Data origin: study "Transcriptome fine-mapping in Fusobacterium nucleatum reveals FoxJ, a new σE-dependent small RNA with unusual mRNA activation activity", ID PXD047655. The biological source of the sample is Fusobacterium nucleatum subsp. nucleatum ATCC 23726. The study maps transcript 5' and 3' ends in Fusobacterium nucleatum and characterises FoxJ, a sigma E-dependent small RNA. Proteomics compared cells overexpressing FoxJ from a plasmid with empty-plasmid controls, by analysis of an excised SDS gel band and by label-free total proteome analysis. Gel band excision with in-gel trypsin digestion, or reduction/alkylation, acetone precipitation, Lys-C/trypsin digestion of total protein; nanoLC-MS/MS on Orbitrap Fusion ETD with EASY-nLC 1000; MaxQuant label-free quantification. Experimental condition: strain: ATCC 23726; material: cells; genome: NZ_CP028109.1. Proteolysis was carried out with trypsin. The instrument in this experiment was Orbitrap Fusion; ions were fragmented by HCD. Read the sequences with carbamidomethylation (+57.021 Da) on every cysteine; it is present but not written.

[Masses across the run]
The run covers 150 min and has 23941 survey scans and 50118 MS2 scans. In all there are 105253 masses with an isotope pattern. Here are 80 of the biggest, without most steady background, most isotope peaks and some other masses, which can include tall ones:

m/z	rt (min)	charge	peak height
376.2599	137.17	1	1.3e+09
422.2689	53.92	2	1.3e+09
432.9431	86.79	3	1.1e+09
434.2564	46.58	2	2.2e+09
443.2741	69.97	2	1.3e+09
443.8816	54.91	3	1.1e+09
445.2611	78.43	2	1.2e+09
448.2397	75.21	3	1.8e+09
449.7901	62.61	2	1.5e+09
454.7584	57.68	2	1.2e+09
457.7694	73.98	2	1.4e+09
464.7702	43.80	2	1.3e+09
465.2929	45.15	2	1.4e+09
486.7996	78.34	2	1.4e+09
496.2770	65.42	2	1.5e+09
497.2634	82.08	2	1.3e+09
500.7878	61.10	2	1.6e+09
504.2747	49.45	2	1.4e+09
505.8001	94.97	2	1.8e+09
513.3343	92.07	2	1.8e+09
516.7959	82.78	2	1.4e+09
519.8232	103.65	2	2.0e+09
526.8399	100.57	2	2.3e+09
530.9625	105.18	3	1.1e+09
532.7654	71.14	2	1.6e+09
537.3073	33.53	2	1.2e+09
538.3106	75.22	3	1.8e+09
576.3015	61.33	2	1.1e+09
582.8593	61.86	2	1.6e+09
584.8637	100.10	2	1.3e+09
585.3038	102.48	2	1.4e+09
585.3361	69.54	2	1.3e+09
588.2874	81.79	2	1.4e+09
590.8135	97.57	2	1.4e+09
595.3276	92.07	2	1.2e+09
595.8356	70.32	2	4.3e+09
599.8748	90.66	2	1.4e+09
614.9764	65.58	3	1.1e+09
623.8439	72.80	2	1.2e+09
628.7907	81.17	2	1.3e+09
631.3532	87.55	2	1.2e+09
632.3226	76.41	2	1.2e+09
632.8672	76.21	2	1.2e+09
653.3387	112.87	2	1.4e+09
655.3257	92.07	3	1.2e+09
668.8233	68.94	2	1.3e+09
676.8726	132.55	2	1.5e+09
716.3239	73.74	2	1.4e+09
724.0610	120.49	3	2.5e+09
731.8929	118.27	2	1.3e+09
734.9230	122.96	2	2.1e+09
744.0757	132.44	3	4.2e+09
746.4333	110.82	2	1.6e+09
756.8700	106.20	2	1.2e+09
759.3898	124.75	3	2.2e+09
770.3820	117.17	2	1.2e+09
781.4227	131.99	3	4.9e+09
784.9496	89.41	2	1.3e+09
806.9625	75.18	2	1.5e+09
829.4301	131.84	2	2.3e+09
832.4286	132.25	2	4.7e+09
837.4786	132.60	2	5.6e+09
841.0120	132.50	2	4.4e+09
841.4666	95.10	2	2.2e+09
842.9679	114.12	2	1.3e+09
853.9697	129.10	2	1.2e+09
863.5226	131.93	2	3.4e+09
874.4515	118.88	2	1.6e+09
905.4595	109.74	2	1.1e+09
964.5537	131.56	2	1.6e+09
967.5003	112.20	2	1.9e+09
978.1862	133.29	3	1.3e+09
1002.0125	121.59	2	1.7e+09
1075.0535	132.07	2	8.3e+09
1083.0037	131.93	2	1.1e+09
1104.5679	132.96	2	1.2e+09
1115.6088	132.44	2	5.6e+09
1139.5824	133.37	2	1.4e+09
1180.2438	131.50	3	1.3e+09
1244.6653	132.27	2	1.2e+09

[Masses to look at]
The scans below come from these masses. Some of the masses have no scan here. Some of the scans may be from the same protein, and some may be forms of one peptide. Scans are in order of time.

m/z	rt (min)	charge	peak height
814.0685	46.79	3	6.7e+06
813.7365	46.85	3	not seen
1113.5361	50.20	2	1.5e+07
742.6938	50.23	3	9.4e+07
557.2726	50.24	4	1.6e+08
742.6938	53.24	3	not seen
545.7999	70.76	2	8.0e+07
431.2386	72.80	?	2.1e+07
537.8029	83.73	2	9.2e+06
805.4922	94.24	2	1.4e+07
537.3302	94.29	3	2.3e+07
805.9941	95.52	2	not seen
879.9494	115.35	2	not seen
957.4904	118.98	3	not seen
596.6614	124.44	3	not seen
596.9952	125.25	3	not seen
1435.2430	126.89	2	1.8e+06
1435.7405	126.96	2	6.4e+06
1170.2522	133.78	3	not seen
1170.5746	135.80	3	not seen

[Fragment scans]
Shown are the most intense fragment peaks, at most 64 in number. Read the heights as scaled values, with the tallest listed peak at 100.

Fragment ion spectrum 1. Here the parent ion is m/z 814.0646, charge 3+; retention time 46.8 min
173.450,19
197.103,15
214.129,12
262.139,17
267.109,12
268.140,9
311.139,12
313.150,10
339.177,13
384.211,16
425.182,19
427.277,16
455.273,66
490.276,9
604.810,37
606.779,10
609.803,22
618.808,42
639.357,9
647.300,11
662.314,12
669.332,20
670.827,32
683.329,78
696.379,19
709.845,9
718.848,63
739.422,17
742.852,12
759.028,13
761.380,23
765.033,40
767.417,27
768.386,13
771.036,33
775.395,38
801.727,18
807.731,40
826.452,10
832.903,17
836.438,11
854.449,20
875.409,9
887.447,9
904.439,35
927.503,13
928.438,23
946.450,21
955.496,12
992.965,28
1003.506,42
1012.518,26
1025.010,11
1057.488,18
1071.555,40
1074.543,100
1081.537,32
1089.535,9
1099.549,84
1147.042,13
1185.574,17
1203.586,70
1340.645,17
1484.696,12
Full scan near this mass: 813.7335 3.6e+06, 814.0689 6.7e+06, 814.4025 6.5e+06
Sequence: GRAAVPSGASTGSHEAVELRDEDK isolated at M+1
Confidence: almost certain, 99%
Peak annotations: 197.103 b2-17; 214.129 b2; 262.139 y2; 267.109 internal HE; 268.140 b3-17; 313.150 internal PSGA; 339.177 b4-17; 384.211 b9^2; 427.277 a5; 455.273 b5; 609.803 b14-18^2; 618.808 b14^2; 639.357 b7; 662.314 y5; 670.827 y11^2; 683.329 b15^2; 696.379 b8; 709.845 b16-18^2; 718.848 b16^2; 739.422 a9; 742.852 y13^2; 767.417 b9; 768.386 b17^2; 775.395 y6; 807.731 p-18^3; 826.452 a10; 832.903 b18^2; 836.438 b10-18; 854.449 b10; 904.439 y7; 927.503 a11; 955.496 b11; 992.965 y19^2; 1003.506 y8; 1012.518 b12; 1025.010 b21^2; 1071.555 a13; 1074.543 y9; 1081.537 b13-18; 1089.535 b22^2; 1099.549 b13; 1147.042 b23^2; 1185.574 y10-18; 1203.586 y10; 1340.645 y11; 1484.696 y13

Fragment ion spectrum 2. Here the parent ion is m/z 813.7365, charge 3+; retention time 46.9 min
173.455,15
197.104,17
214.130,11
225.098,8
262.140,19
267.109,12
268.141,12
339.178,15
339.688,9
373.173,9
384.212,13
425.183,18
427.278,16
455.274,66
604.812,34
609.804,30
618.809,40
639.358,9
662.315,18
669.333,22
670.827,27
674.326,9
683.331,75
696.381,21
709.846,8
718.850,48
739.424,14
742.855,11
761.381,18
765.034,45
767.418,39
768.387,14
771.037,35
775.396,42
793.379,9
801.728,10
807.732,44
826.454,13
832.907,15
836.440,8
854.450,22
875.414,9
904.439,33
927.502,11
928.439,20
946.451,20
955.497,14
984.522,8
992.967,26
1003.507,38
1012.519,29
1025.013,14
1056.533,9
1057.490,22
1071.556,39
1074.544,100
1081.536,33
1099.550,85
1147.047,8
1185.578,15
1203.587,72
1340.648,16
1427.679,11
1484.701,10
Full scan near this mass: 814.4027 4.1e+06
Sequence: GRAAVPSGASTGSHEAVELRDEDK
Confidence: almost certain, 99%
Peak annotations: 197.104 b2-17; 214.130 b2; 225.098 internal SH; 262.140 y2; 267.109 internal HE; 268.141 b3-17; 339.178 b4-17; 339.688 b8-18^2; 373.173 y3-18; 384.212 b9^2; 427.278 a5; 455.274 b5; 609.804 b14-18^2; 618.809 b14^2; 639.358 b7; 662.315 y5; 670.827 y11^2; 674.326 b15-18^2; 683.331 b15^2; 696.381 b8; 709.846 b16-18^2; 718.850 b16^2; 739.424 a9; 742.855 y13^2; 767.418 b9; 768.387 b17^2; 775.396 y6; 793.379 y14^2; 807.732 p-18^3; 826.454 a10; 832.907 b18^2; 836.440 b10-18; 854.450 b10; 904.439 y7; 927.502 a11; 955.497 b11; 984.522 a12; 992.967 y19^2; 1003.507 y8; 1012.519 b12; 1025.013 b21^2; 1056.533 y9-18; 1071.556 a13; 1074.544 y9; 1081.536 b13-18; 1099.550 b13; 1147.047 b23^2; 1185.578 y10-18; 1203.587 y10; 1340.648 y11; 1427.679 y12; 1484.701 y13

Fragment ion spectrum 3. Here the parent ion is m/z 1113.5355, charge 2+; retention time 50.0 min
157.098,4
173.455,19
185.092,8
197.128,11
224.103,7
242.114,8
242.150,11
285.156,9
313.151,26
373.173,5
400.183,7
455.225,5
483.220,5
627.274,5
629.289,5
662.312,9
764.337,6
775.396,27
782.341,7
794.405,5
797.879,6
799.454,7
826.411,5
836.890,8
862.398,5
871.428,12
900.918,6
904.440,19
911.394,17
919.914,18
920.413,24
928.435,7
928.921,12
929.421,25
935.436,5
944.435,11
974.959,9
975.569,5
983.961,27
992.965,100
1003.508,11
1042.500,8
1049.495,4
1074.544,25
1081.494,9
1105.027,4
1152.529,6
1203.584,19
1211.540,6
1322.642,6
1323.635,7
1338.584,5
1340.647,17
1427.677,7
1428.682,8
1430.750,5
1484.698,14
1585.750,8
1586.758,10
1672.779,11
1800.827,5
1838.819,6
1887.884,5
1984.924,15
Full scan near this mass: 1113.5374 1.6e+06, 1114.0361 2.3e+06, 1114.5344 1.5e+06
Relative to scan 2, the neutral mass is about 213.13 Da lighter. Shared peaks include that scan's y7, y8, y9, y10, y11, y12, y13 and y19^2. Shifted by that mass: scan 2's b5 to 242.150 (b3 here).
Sequence: AAVPSGASTGSHEAVELRDEDK
Confidence: almost certain, 99%
Peak annotations: 157.098 internal PS-28; 185.092 internal PS; 197.128 internal VP; 224.103 internal PSG-18; 242.114 internal PSG; 242.150 b3; 313.151 internal PSGA; 373.173 y3-18; 400.183 internal PSGAS; 662.312 y5; 775.396 y6; 836.890 y15^2; 900.918 y17^2; 904.440 y7; 935.436 y18-18^2; 944.435 y18^2; 983.961 y19-18^2; 992.965 y19^2; 1003.508 y8; 1042.500 y20^2; 1074.544 y9; 1105.027 p-17^2; 1152.529 b13; 1203.584 y10; 1322.642 b15; 1323.635 b15 iso1; 1340.647 y11; 1427.677 y12; 1428.682 y12 iso1; 1484.698 y13; 1585.750 y14; 1586.758 y14 iso1; 1672.779 y15; 1800.827 y17; 1887.884 y18; 1984.924 y19

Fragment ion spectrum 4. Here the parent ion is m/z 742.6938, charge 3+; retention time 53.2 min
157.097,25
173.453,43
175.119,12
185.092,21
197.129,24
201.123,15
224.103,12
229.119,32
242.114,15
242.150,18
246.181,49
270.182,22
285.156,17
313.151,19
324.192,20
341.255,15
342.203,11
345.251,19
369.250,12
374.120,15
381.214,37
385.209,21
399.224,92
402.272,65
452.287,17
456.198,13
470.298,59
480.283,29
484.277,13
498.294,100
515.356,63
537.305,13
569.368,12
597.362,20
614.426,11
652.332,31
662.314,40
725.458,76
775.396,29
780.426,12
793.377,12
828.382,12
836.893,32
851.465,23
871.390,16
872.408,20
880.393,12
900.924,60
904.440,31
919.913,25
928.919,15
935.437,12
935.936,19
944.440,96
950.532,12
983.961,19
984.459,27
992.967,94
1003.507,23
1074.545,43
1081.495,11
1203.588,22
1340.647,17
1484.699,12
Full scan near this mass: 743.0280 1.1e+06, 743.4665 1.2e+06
The same neutral mass as scan 3, at another charge, but 3 min later. Recurring here: that scan's y9, y10, y11, y13, y15^2, y17^2, y18^2 and y19^2.
Sequence: AAVPSGASTGSHEAVELRDEDK
Confidence: almost certain, 99%
Peak annotations: 224.103 internal PSG-18; 242.114 internal PSG; 242.150 b3; 313.151 internal PSGA; 324.192 internal VEL-18; 342.203 internal VEL; 662.314 y5; 775.396 y6; 793.377 y14^2; 828.382 y15-17^2; 836.893 y15^2; 872.408 y16^2; 900.924 y17^2; 904.440 y7; 935.437 y18-18^2; 935.936 y18-18^2 iso1; 944.440 y18^2; 983.961 y19-18^2; 984.459 y19-17^2; 992.967 y19^2; 1003.507 y8; 1074.545 y9; 1203.588 y10; 1340.647 y11; 1484.699 y13

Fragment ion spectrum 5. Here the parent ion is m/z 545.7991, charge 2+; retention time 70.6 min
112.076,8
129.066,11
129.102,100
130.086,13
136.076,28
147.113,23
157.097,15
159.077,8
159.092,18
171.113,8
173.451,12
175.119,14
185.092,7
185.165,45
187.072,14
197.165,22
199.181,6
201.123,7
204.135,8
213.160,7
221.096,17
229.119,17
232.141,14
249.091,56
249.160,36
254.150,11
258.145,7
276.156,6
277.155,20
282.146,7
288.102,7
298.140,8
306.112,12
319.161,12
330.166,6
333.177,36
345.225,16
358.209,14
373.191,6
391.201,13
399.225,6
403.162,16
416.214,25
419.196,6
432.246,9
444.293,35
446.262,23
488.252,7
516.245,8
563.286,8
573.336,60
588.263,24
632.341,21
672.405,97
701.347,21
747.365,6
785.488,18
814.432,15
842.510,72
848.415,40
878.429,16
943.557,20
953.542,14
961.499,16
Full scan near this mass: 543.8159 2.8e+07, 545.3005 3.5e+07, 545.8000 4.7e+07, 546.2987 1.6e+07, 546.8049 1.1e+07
Sequence: M[Oxidation]TGIVEVIGR
Confidence: almost certain, 99%
Peak annotations: 175.119 y1; 185.092 b2-64; 221.096 a2; 232.141 y2; 249.091 b2; 288.102 b3-18; 306.112 b3; 345.225 y3; 391.201 a4; 399.225 internal GIVE; 419.196 b4; 444.293 y4; 573.336 y5; 672.405 y6; 785.488 y7; 842.510 y8; 943.557 y9

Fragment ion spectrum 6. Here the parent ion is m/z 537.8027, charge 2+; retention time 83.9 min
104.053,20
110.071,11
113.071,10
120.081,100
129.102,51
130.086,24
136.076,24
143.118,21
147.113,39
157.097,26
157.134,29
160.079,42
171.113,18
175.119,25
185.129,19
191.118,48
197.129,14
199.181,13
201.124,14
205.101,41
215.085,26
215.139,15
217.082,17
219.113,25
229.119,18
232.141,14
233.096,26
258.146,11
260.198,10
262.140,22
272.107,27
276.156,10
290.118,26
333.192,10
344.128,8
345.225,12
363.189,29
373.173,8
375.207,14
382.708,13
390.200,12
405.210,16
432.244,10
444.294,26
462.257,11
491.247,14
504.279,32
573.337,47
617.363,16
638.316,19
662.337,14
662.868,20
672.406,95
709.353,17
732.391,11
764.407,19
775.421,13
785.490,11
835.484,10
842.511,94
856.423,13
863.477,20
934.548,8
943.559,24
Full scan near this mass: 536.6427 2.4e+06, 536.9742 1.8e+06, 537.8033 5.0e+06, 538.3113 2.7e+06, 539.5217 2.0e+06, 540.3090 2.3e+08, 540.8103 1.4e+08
Relative to scan 5, this peptide measures about 15.99 Da lighter. Shared peaks include that scan's y2, y3, y4, y5, y6, y7, y8 and y9. Moved by the same mass: that scan's b2 to 233.096, b3 to 290.118.
Sequence: MTGIVEVIGR
Confidence: almost certain, 99%
Peak annotations: 104.053 Imm-M; 175.119 y1; 205.101 a2; 215.085 b2-18; 232.141 y2; 233.096 b2; 272.107 b3-18; 290.118 b3; 345.225 y3; 444.294 y4; 573.337 y5; 672.406 y6; 785.490 y7; 842.511 y8; 943.559 y9
Likely interfering peptide: AFFAFTNEK (2+), giving 147.113 y1; 219.113 b2; 276.156 y2; 390.200 y3; 491.247 y4; 638.316 y5; 709.353 y6; 856.423 y7

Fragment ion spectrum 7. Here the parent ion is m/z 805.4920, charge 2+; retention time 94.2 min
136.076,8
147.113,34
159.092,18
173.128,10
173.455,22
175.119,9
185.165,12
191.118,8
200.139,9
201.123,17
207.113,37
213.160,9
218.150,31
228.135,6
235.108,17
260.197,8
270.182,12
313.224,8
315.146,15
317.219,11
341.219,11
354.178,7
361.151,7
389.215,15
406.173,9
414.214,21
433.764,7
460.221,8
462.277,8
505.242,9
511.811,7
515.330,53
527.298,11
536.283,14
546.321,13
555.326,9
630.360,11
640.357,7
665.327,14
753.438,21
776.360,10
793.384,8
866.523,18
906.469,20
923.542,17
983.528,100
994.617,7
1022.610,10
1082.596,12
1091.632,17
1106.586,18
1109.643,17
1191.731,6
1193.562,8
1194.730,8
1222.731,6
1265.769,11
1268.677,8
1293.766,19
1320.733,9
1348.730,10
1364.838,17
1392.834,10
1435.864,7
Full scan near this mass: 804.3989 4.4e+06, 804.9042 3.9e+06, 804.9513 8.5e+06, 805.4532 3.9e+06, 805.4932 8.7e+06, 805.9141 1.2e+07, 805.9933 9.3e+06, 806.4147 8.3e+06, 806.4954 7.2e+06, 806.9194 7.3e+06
Sequence: GRLGANAILGVSLAVAK
Confidence: almost certain, 99%
Peak annotations: 147.113 y1; 200.139 y2-18; 201.123 y2-17; 218.150 y2; 317.219 y3; 433.764 b9^2; 462.277 b10^2; 511.811 b11^2; 546.321 b12-18^2; 555.326 b12^2; 640.357 b7; 753.438 b8; 866.523 b9; 923.542 b10; 994.617 a11; 1022.610 b11; 1091.632 b12-18; 1109.643 b12; 1194.730 a13; 1222.731 b13; 1265.769 y14-18; 1293.766 b14; 1364.838 a15; 1392.834 b15
Likely interfering peptide: IVGAWVPGQADNLLR (2+), giving 175.119 y1; 213.160 b2; 270.182 b3; 341.219 b4; 515.330 y4; 527.298 b5; 630.360 y5; 983.528 y9; 1082.596 y10; 1268.677 y11

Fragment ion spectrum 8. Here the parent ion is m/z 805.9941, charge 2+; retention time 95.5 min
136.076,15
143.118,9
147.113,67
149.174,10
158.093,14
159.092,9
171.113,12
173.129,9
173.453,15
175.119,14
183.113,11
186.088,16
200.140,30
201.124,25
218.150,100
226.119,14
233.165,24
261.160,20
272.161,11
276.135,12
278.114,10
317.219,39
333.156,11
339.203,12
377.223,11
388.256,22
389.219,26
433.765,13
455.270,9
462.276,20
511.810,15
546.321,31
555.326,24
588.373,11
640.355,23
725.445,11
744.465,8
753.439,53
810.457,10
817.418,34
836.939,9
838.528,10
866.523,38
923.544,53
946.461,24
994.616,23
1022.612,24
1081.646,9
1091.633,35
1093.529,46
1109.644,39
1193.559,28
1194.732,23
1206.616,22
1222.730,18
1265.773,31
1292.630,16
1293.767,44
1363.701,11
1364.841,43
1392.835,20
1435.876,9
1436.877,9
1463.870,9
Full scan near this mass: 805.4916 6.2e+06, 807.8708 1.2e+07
Sequence: GRLGANAILGVSLAVAK isolated at M+1
Confidence: almost certain, 98%
Peak annotations: 143.118 internal LG-28; 147.113 y1; 158.093 internal AN-28; 171.113 internal LG; 186.088 internal AN; 200.140 y2-18; 201.124 y2-17; 218.150 y2; 272.161 internal SLA; 317.219 y3; 377.223 b8^2; 388.256 y4; 433.765 b9^2; 455.270 b5; 462.276 b10^2; 511.810 b11^2; 546.321 b12-18^2; 555.326 b12^2; 588.373 y6; 640.355 b7; 725.445 a8; 744.465 y8; 753.439 b8; 838.528 a9; 866.523 b9; 923.544 b10; 994.616 a11; 1022.612 b11; 1081.646 a12; 1091.633 b12-18; 1109.644 b12; 1194.732 a13; 1222.730 b13; 1265.773 a14; 1293.767 b14; 1364.841 a15; 1392.835 b15; 1435.876 a16; 1436.877 a16 iso1; 1463.870 b16

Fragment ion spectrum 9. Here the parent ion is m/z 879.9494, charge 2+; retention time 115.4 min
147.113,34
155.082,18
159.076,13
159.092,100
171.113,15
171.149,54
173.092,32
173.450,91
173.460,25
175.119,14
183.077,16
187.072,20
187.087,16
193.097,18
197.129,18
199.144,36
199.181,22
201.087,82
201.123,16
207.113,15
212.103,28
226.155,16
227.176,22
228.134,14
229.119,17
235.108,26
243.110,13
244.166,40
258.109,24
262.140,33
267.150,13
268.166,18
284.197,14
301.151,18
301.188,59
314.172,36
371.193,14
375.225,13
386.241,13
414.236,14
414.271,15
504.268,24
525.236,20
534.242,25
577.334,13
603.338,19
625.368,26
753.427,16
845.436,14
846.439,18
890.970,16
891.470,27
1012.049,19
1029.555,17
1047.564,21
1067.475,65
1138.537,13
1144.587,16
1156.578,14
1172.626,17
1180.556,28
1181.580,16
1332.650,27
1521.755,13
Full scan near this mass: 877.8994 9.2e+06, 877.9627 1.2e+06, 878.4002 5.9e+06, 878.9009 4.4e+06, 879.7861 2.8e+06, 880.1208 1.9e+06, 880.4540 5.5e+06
Sequence: EALLGMDALNQVEIDK
Confidence: almost certain, 99%
Peak annotations: 147.113 y1; 173.092 a2; 183.077 b2-18; 201.087 b2; 262.140 y2; 284.197 internal LLG; 314.172 b3; 375.225 y3; 504.268 y4; 603.338 y5; 845.436 y7; 1029.555 y9; 1144.587 y10; 1156.578 b11; 1332.650 y12

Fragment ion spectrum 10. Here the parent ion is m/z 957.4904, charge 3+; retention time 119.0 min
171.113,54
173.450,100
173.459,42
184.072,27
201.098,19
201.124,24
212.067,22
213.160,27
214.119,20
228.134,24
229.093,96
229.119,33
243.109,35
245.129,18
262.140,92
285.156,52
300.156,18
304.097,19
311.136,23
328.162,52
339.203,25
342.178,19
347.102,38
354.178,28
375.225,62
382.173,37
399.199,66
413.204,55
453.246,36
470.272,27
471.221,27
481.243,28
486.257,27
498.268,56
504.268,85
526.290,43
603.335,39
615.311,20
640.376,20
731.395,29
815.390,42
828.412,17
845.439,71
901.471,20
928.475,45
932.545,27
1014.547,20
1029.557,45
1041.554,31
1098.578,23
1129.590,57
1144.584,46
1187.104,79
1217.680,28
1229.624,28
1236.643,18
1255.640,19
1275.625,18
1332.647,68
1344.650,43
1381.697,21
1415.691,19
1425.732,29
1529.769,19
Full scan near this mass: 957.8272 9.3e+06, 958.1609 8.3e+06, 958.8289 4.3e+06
Compared with scan 9, this peptide measures about 1111.57 Da heavier. Shared peaks include scan 9's y2, y3, y4, y5, y7, y9, y10 and y12. Moved by the same mass: scan 9's b3 to 1425.732 (b13 here).
Sequence: AVNNVN[Deamidated]TEIREALLGMDALNQVEIDK
Confidence: almost certain, 99%
Peak annotations: 171.113 b2; 201.098 internal NN-28; 201.124 internal VE-28; 214.119 internal VN; 228.134 internal LN; 229.093 internal NN; 229.119 internal VE; 243.109 internal NQ; 262.140 y2; 285.156 b3; 300.156 internal DAL; 304.097 internal GMD; 328.162 internal VNN; 342.178 internal NQV; 375.225 y3; 382.173 b4-17; 399.199 b4; 470.272 a5; 471.221 internal NQVE; 481.243 b5-17; 486.257 y4-18; 498.268 b5; 504.268 y4; 603.335 y5; 731.395 y6; 828.412 y7-17; 845.439 y7; 1014.547 y18^2; 1029.557 y9; 1129.590 y20^2; 1144.584 y10; 1187.104 y21^2; 1236.643 y22^2; 1275.625 y11; 1332.647 y12; 1425.732 b13

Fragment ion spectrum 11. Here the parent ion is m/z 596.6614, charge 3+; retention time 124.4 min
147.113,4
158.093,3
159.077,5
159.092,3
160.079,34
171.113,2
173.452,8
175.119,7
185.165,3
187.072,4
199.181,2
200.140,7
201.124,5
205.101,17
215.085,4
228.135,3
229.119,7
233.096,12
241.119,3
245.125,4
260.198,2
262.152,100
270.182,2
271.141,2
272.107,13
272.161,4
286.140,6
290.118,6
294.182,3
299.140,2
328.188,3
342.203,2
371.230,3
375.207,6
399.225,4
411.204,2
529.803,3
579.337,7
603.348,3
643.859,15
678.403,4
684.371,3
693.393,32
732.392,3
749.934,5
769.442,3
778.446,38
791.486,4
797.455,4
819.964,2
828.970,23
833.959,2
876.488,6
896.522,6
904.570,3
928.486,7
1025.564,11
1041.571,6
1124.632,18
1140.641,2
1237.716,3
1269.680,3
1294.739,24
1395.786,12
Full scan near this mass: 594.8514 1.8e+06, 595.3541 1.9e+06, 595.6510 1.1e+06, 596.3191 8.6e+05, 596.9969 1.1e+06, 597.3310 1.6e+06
Compared with scan 6, the neutral mass is about 713.37 Da heavier. The peaks in common include scan 6's b2, b3 and y1.
Sequence: MTGIVEVIGREILDSR
Confidence: almost certain, 99%
Peak annotations: 158.093 y1-17; 159.077 internal TG; 171.113 internal GI; 175.119 y1; 201.124 internal VE-28; 205.101 a2; 215.085 b2-18; 229.119 internal VE; 233.096 b2; 245.125 y2-17; 262.152 y2; 270.182 internal GIV; 272.107 b3-18; 272.161 internal TGI; 290.118 b3; 328.188 internal VEV; 342.203 internal IVE; 371.230 internal TGIV; 399.225 internal GIVE; 529.803 y9^2; 579.337 y10^2; 603.348 y5; 643.859 y11^2; 693.393 y12^2; 732.392 y6; 749.934 y13^2; 769.442 y14-18^2; 778.446 y14^2; 819.964 y15-18^2; 828.970 y15^2; 928.486 y8-17; 1041.571 y9-17; 1140.641 y10-17; 1269.680 y11-17

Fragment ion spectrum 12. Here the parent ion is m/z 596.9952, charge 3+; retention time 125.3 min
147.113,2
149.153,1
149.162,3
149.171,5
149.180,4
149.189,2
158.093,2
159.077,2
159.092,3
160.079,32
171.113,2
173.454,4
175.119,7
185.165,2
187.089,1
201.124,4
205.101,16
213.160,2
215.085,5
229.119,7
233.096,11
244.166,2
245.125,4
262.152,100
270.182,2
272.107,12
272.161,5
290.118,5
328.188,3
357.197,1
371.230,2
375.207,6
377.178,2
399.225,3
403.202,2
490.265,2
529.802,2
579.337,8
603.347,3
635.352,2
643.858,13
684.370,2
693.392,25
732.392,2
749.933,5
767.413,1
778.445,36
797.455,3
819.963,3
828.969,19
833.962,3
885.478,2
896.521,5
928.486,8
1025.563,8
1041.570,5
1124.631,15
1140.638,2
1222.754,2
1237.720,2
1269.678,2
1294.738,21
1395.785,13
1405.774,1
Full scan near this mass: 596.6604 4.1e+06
Sequence: MTGIVEVIGREILDSR isolated at M+1
Confidence: almost certain, 99%
Peak annotations: 158.093 y1-17; 159.077 internal TG; 171.113 internal GI; 175.119 y1; 185.165 internal IV-28; 201.124 internal VE-28; 205.101 a2; 213.160 internal IV; 215.085 b2-18; 229.119 internal VE; 233.096 b2; 245.125 y2-17; 262.152 y2; 270.182 internal GIV; 272.107 b3-18; 272.161 internal TGI; 290.118 b3; 328.188 internal VEV; 371.230 internal TGIV; 375.207 a4; 377.178 y3; 399.225 internal GIVE; 403.202 b4; 490.265 y4; 529.802 y9^2; 579.337 y10^2; 603.347 y5; 643.858 y11^2; 693.392 y12^2; 732.392 y6; 749.933 y13^2; 778.445 y14^2; 819.963 y15-18^2; 828.969 y15^2; 928.486 y8-17; 1041.570 y9-17; 1140.638 y10-17; 1269.678 y11-17

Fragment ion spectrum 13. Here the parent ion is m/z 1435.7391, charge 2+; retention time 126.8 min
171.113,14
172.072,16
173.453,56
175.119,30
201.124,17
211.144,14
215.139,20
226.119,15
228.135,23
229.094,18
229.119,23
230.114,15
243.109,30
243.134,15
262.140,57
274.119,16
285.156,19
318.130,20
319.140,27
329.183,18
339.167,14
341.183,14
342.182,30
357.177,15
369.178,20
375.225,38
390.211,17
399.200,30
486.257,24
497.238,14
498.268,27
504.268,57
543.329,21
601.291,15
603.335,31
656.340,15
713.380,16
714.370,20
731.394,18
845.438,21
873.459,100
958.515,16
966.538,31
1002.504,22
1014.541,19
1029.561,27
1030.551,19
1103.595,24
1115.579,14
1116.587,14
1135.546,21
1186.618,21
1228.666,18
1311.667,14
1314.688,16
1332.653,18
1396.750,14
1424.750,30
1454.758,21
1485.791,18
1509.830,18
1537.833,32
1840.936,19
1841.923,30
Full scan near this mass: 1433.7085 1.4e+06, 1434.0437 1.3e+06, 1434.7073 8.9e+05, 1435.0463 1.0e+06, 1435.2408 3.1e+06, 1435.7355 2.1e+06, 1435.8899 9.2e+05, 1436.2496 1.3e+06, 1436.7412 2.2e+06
Sequence: AVNNVNTEIREALLGMDALNQVEIDK isolated at M+1
Confidence: almost certain, 99%
Peak annotations: 171.113 b2; 262.140 y2; 285.156 b3; 339.167 internal QVE-18; 357.177 internal QVE; 375.225 y3; 399.200 b4; 486.257 y4-18; 498.268 b5; 504.268 y4; 603.335 y5; 713.380 y6-18; 714.370 y6-17; 731.394 y6; 845.438 y7; 958.515 y8; 1014.541 y18^2; 1029.561 y9; 1186.618 y21^2; 1311.667 b12; 1332.653 y12; 1396.750 a13; 1424.750 b13; 1537.833 b14; 1840.936 b17

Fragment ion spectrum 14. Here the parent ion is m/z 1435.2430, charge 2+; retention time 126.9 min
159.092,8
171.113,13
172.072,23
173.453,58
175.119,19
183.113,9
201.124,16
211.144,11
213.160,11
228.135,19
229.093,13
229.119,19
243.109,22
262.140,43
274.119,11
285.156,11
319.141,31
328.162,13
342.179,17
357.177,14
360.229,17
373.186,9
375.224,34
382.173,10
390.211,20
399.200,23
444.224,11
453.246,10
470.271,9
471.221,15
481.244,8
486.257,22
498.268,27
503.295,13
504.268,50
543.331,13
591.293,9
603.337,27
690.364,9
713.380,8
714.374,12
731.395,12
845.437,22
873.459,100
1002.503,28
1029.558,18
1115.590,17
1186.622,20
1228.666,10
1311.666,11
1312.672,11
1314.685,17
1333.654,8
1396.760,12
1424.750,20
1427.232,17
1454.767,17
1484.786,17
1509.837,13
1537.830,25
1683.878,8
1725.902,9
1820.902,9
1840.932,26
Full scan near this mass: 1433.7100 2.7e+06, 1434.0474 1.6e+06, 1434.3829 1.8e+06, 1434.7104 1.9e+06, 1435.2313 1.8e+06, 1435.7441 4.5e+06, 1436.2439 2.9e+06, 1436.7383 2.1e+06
Against scan 10, the neutral mass is about 0.98 Da lighter. The peaks in common include scan 10's b5, y2, y3, y4, y5, y6, y7 and y9. Moved by the same mass, divided by the ion's charge: scan 10's b13 to 1424.750, y21^2 to 1186.622.
Sequence: AVNNVNTEIREALLGMDALNQVEIDK
Confidence: almost certain, 99%
Peak annotations: 171.113 b2; 262.140 y2; 285.156 b3; 328.162 internal VNN; 342.179 internal NQV; 357.177 internal QVE; 375.224 y3; 382.173 b4-17; 399.200 b4; 470.271 a5; 471.221 internal NQVE; 481.244 b5-17; 486.257 y4-18; 498.268 b5; 504.268 y4; 603.337 y5; 713.380 y6-18; 714.374 y6-17; 731.395 y6; 845.437 y7; 1029.558 y9; 1186.622 y21^2; 1311.666 b12; 1312.672 b12 iso1; 1396.760 a13; 1424.750 b13; 1509.837 a14; 1537.830 b14; 1725.902 b16; 1840.932 b17

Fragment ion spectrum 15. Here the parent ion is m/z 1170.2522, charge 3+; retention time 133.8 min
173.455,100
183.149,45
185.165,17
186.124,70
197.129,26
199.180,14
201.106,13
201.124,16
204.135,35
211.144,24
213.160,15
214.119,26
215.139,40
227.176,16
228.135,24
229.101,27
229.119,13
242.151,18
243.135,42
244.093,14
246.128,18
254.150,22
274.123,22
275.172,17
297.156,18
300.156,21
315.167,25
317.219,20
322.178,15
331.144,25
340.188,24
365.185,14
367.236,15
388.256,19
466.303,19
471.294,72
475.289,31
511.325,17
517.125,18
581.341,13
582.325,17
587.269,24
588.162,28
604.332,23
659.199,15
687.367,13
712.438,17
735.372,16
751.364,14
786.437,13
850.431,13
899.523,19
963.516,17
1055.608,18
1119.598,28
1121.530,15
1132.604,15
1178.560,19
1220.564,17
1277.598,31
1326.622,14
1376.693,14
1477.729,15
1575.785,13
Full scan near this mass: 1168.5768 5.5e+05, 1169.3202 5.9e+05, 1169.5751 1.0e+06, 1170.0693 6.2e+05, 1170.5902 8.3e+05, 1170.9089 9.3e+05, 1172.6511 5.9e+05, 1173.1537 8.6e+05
Sequence: ELPLPM[Oxidation]MNILNGGAHADSAVDVQEFMIQPVGAK
Confidence: less likely, 25%
Other possibilities: ELPLPMM[Oxidation]NILNGGAHADSAVDVQEFMIQPVGAK (less likely, 20%); ELPLPMMNILNGGAHADSAVDVQEFM[Oxidation]IQPVGAK (less likely, 10%)
Same sequence; the site is what is uncertain.
Peak annotations for the first candidate: 201.124 y2-17; 215.139 a2; 243.135 b2; 275.172 y3; 322.178 b3-18; 340.188 b3; 471.294 y5; 582.325 y6-17; 712.438 y7; 1119.598 y10

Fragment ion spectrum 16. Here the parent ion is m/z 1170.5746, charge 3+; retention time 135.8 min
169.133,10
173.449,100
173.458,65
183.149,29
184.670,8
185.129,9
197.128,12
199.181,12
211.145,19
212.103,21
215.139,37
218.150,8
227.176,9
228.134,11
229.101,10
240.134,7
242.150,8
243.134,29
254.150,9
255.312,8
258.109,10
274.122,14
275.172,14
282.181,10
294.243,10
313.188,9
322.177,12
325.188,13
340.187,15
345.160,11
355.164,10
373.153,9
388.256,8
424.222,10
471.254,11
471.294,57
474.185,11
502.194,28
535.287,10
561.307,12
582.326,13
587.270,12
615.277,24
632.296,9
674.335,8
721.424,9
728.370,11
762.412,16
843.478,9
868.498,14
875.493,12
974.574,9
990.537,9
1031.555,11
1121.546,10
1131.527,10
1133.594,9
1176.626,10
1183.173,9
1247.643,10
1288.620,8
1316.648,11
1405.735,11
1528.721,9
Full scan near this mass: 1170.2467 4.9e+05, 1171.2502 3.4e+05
Sequence: ELPLPM[Oxidation]MNILN[Deamidated]GGAHADSAVDVQEFMIQPVGAK
Confidence: about even, 60%
Other possibilities: ELPLPM[Oxidation]MN[Deamidated]ILNGGAHADSAVDVQEFMIQPVGAK (less likely, 20%); ELPLPM[Oxidation]MNILNGGAHADSAVDVQEFMIQPVGAK isolated at M+1 (less likely, 5%); ELPLPMM[Oxidation]NILNGGAHADSAVDVQEFMIQPVGAK isolated at M+1 (less likely, 5%)
Peak annotations for the first candidate: 215.139 a2; 218.150 y2; 228.134 internal VGA; 243.134 b2; 254.150 internal PVG; 275.172 y3; 322.177 b3-18; 325.188 internal QPV; 340.187 b3; 471.294 y5; 582.326 y6-17; 843.478 y8; 990.537 y9; 1247.643 y11

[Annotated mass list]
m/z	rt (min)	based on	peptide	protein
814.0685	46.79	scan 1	GRAAVPSGASTGSHEAVELRDEDK isolated at M+1	eno
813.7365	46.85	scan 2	GRAAVPSGASTGSHEAVELRDEDK	eno
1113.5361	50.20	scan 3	AAVPSGASTGSHEAVELRDEDK	eno
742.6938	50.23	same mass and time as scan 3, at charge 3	AAVPSGASTGSHEAVELRDEDK	eno
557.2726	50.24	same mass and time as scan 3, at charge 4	AAVPSGASTGSHEAVELRDEDK	eno
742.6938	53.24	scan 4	AAVPSGASTGSHEAVELRDEDK	eno
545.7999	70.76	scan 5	M[Oxidation]TGIVEVIGR	eno
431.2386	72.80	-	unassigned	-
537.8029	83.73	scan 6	MTGIVEVIGR	eno
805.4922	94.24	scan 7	GRLGANAILGVSLAVAK	eno
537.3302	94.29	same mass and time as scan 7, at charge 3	GRLGANAILGVSLAVAK	eno
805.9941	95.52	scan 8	GRLGANAILGVSLAVAK isolated at M+1	eno
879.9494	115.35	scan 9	EALLGMDALNQVEIDK	eno
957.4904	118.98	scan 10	AVNNVN[Deamidated]TEIREALLGMDALNQVEIDK	eno
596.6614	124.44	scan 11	MTGIVEVIGREILDSR	eno
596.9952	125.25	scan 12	MTGIVEVIGREILDSR isolated at M+1	eno
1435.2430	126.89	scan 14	AVNNVNTEIREALLGMDALNQVEIDK	eno
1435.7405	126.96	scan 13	AVNNVNTEIREALLGMDALNQVEIDK isolated at M+1	eno
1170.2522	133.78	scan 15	ELPLPM[Oxidation]MNILNGGAHADSAVDVQEFMIQPVGAK (only a guess)	a variant or close relative of eno, if the peptide is right
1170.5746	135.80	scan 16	ELPLPM[Oxidation]MNILN[Deamidated]GGAHADSAVDVQEFMIQPVGAK (modification uncertain)	a variant or close relative of eno

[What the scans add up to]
- Scans 1, 2, 3, 4, 5, 6, 7, 8, 9, 10, 11, 12, 13, 14 and 16: 8 peptides of Enolase (eno, Q8RI55) or of its close relatives. Scan 15 may belong here too.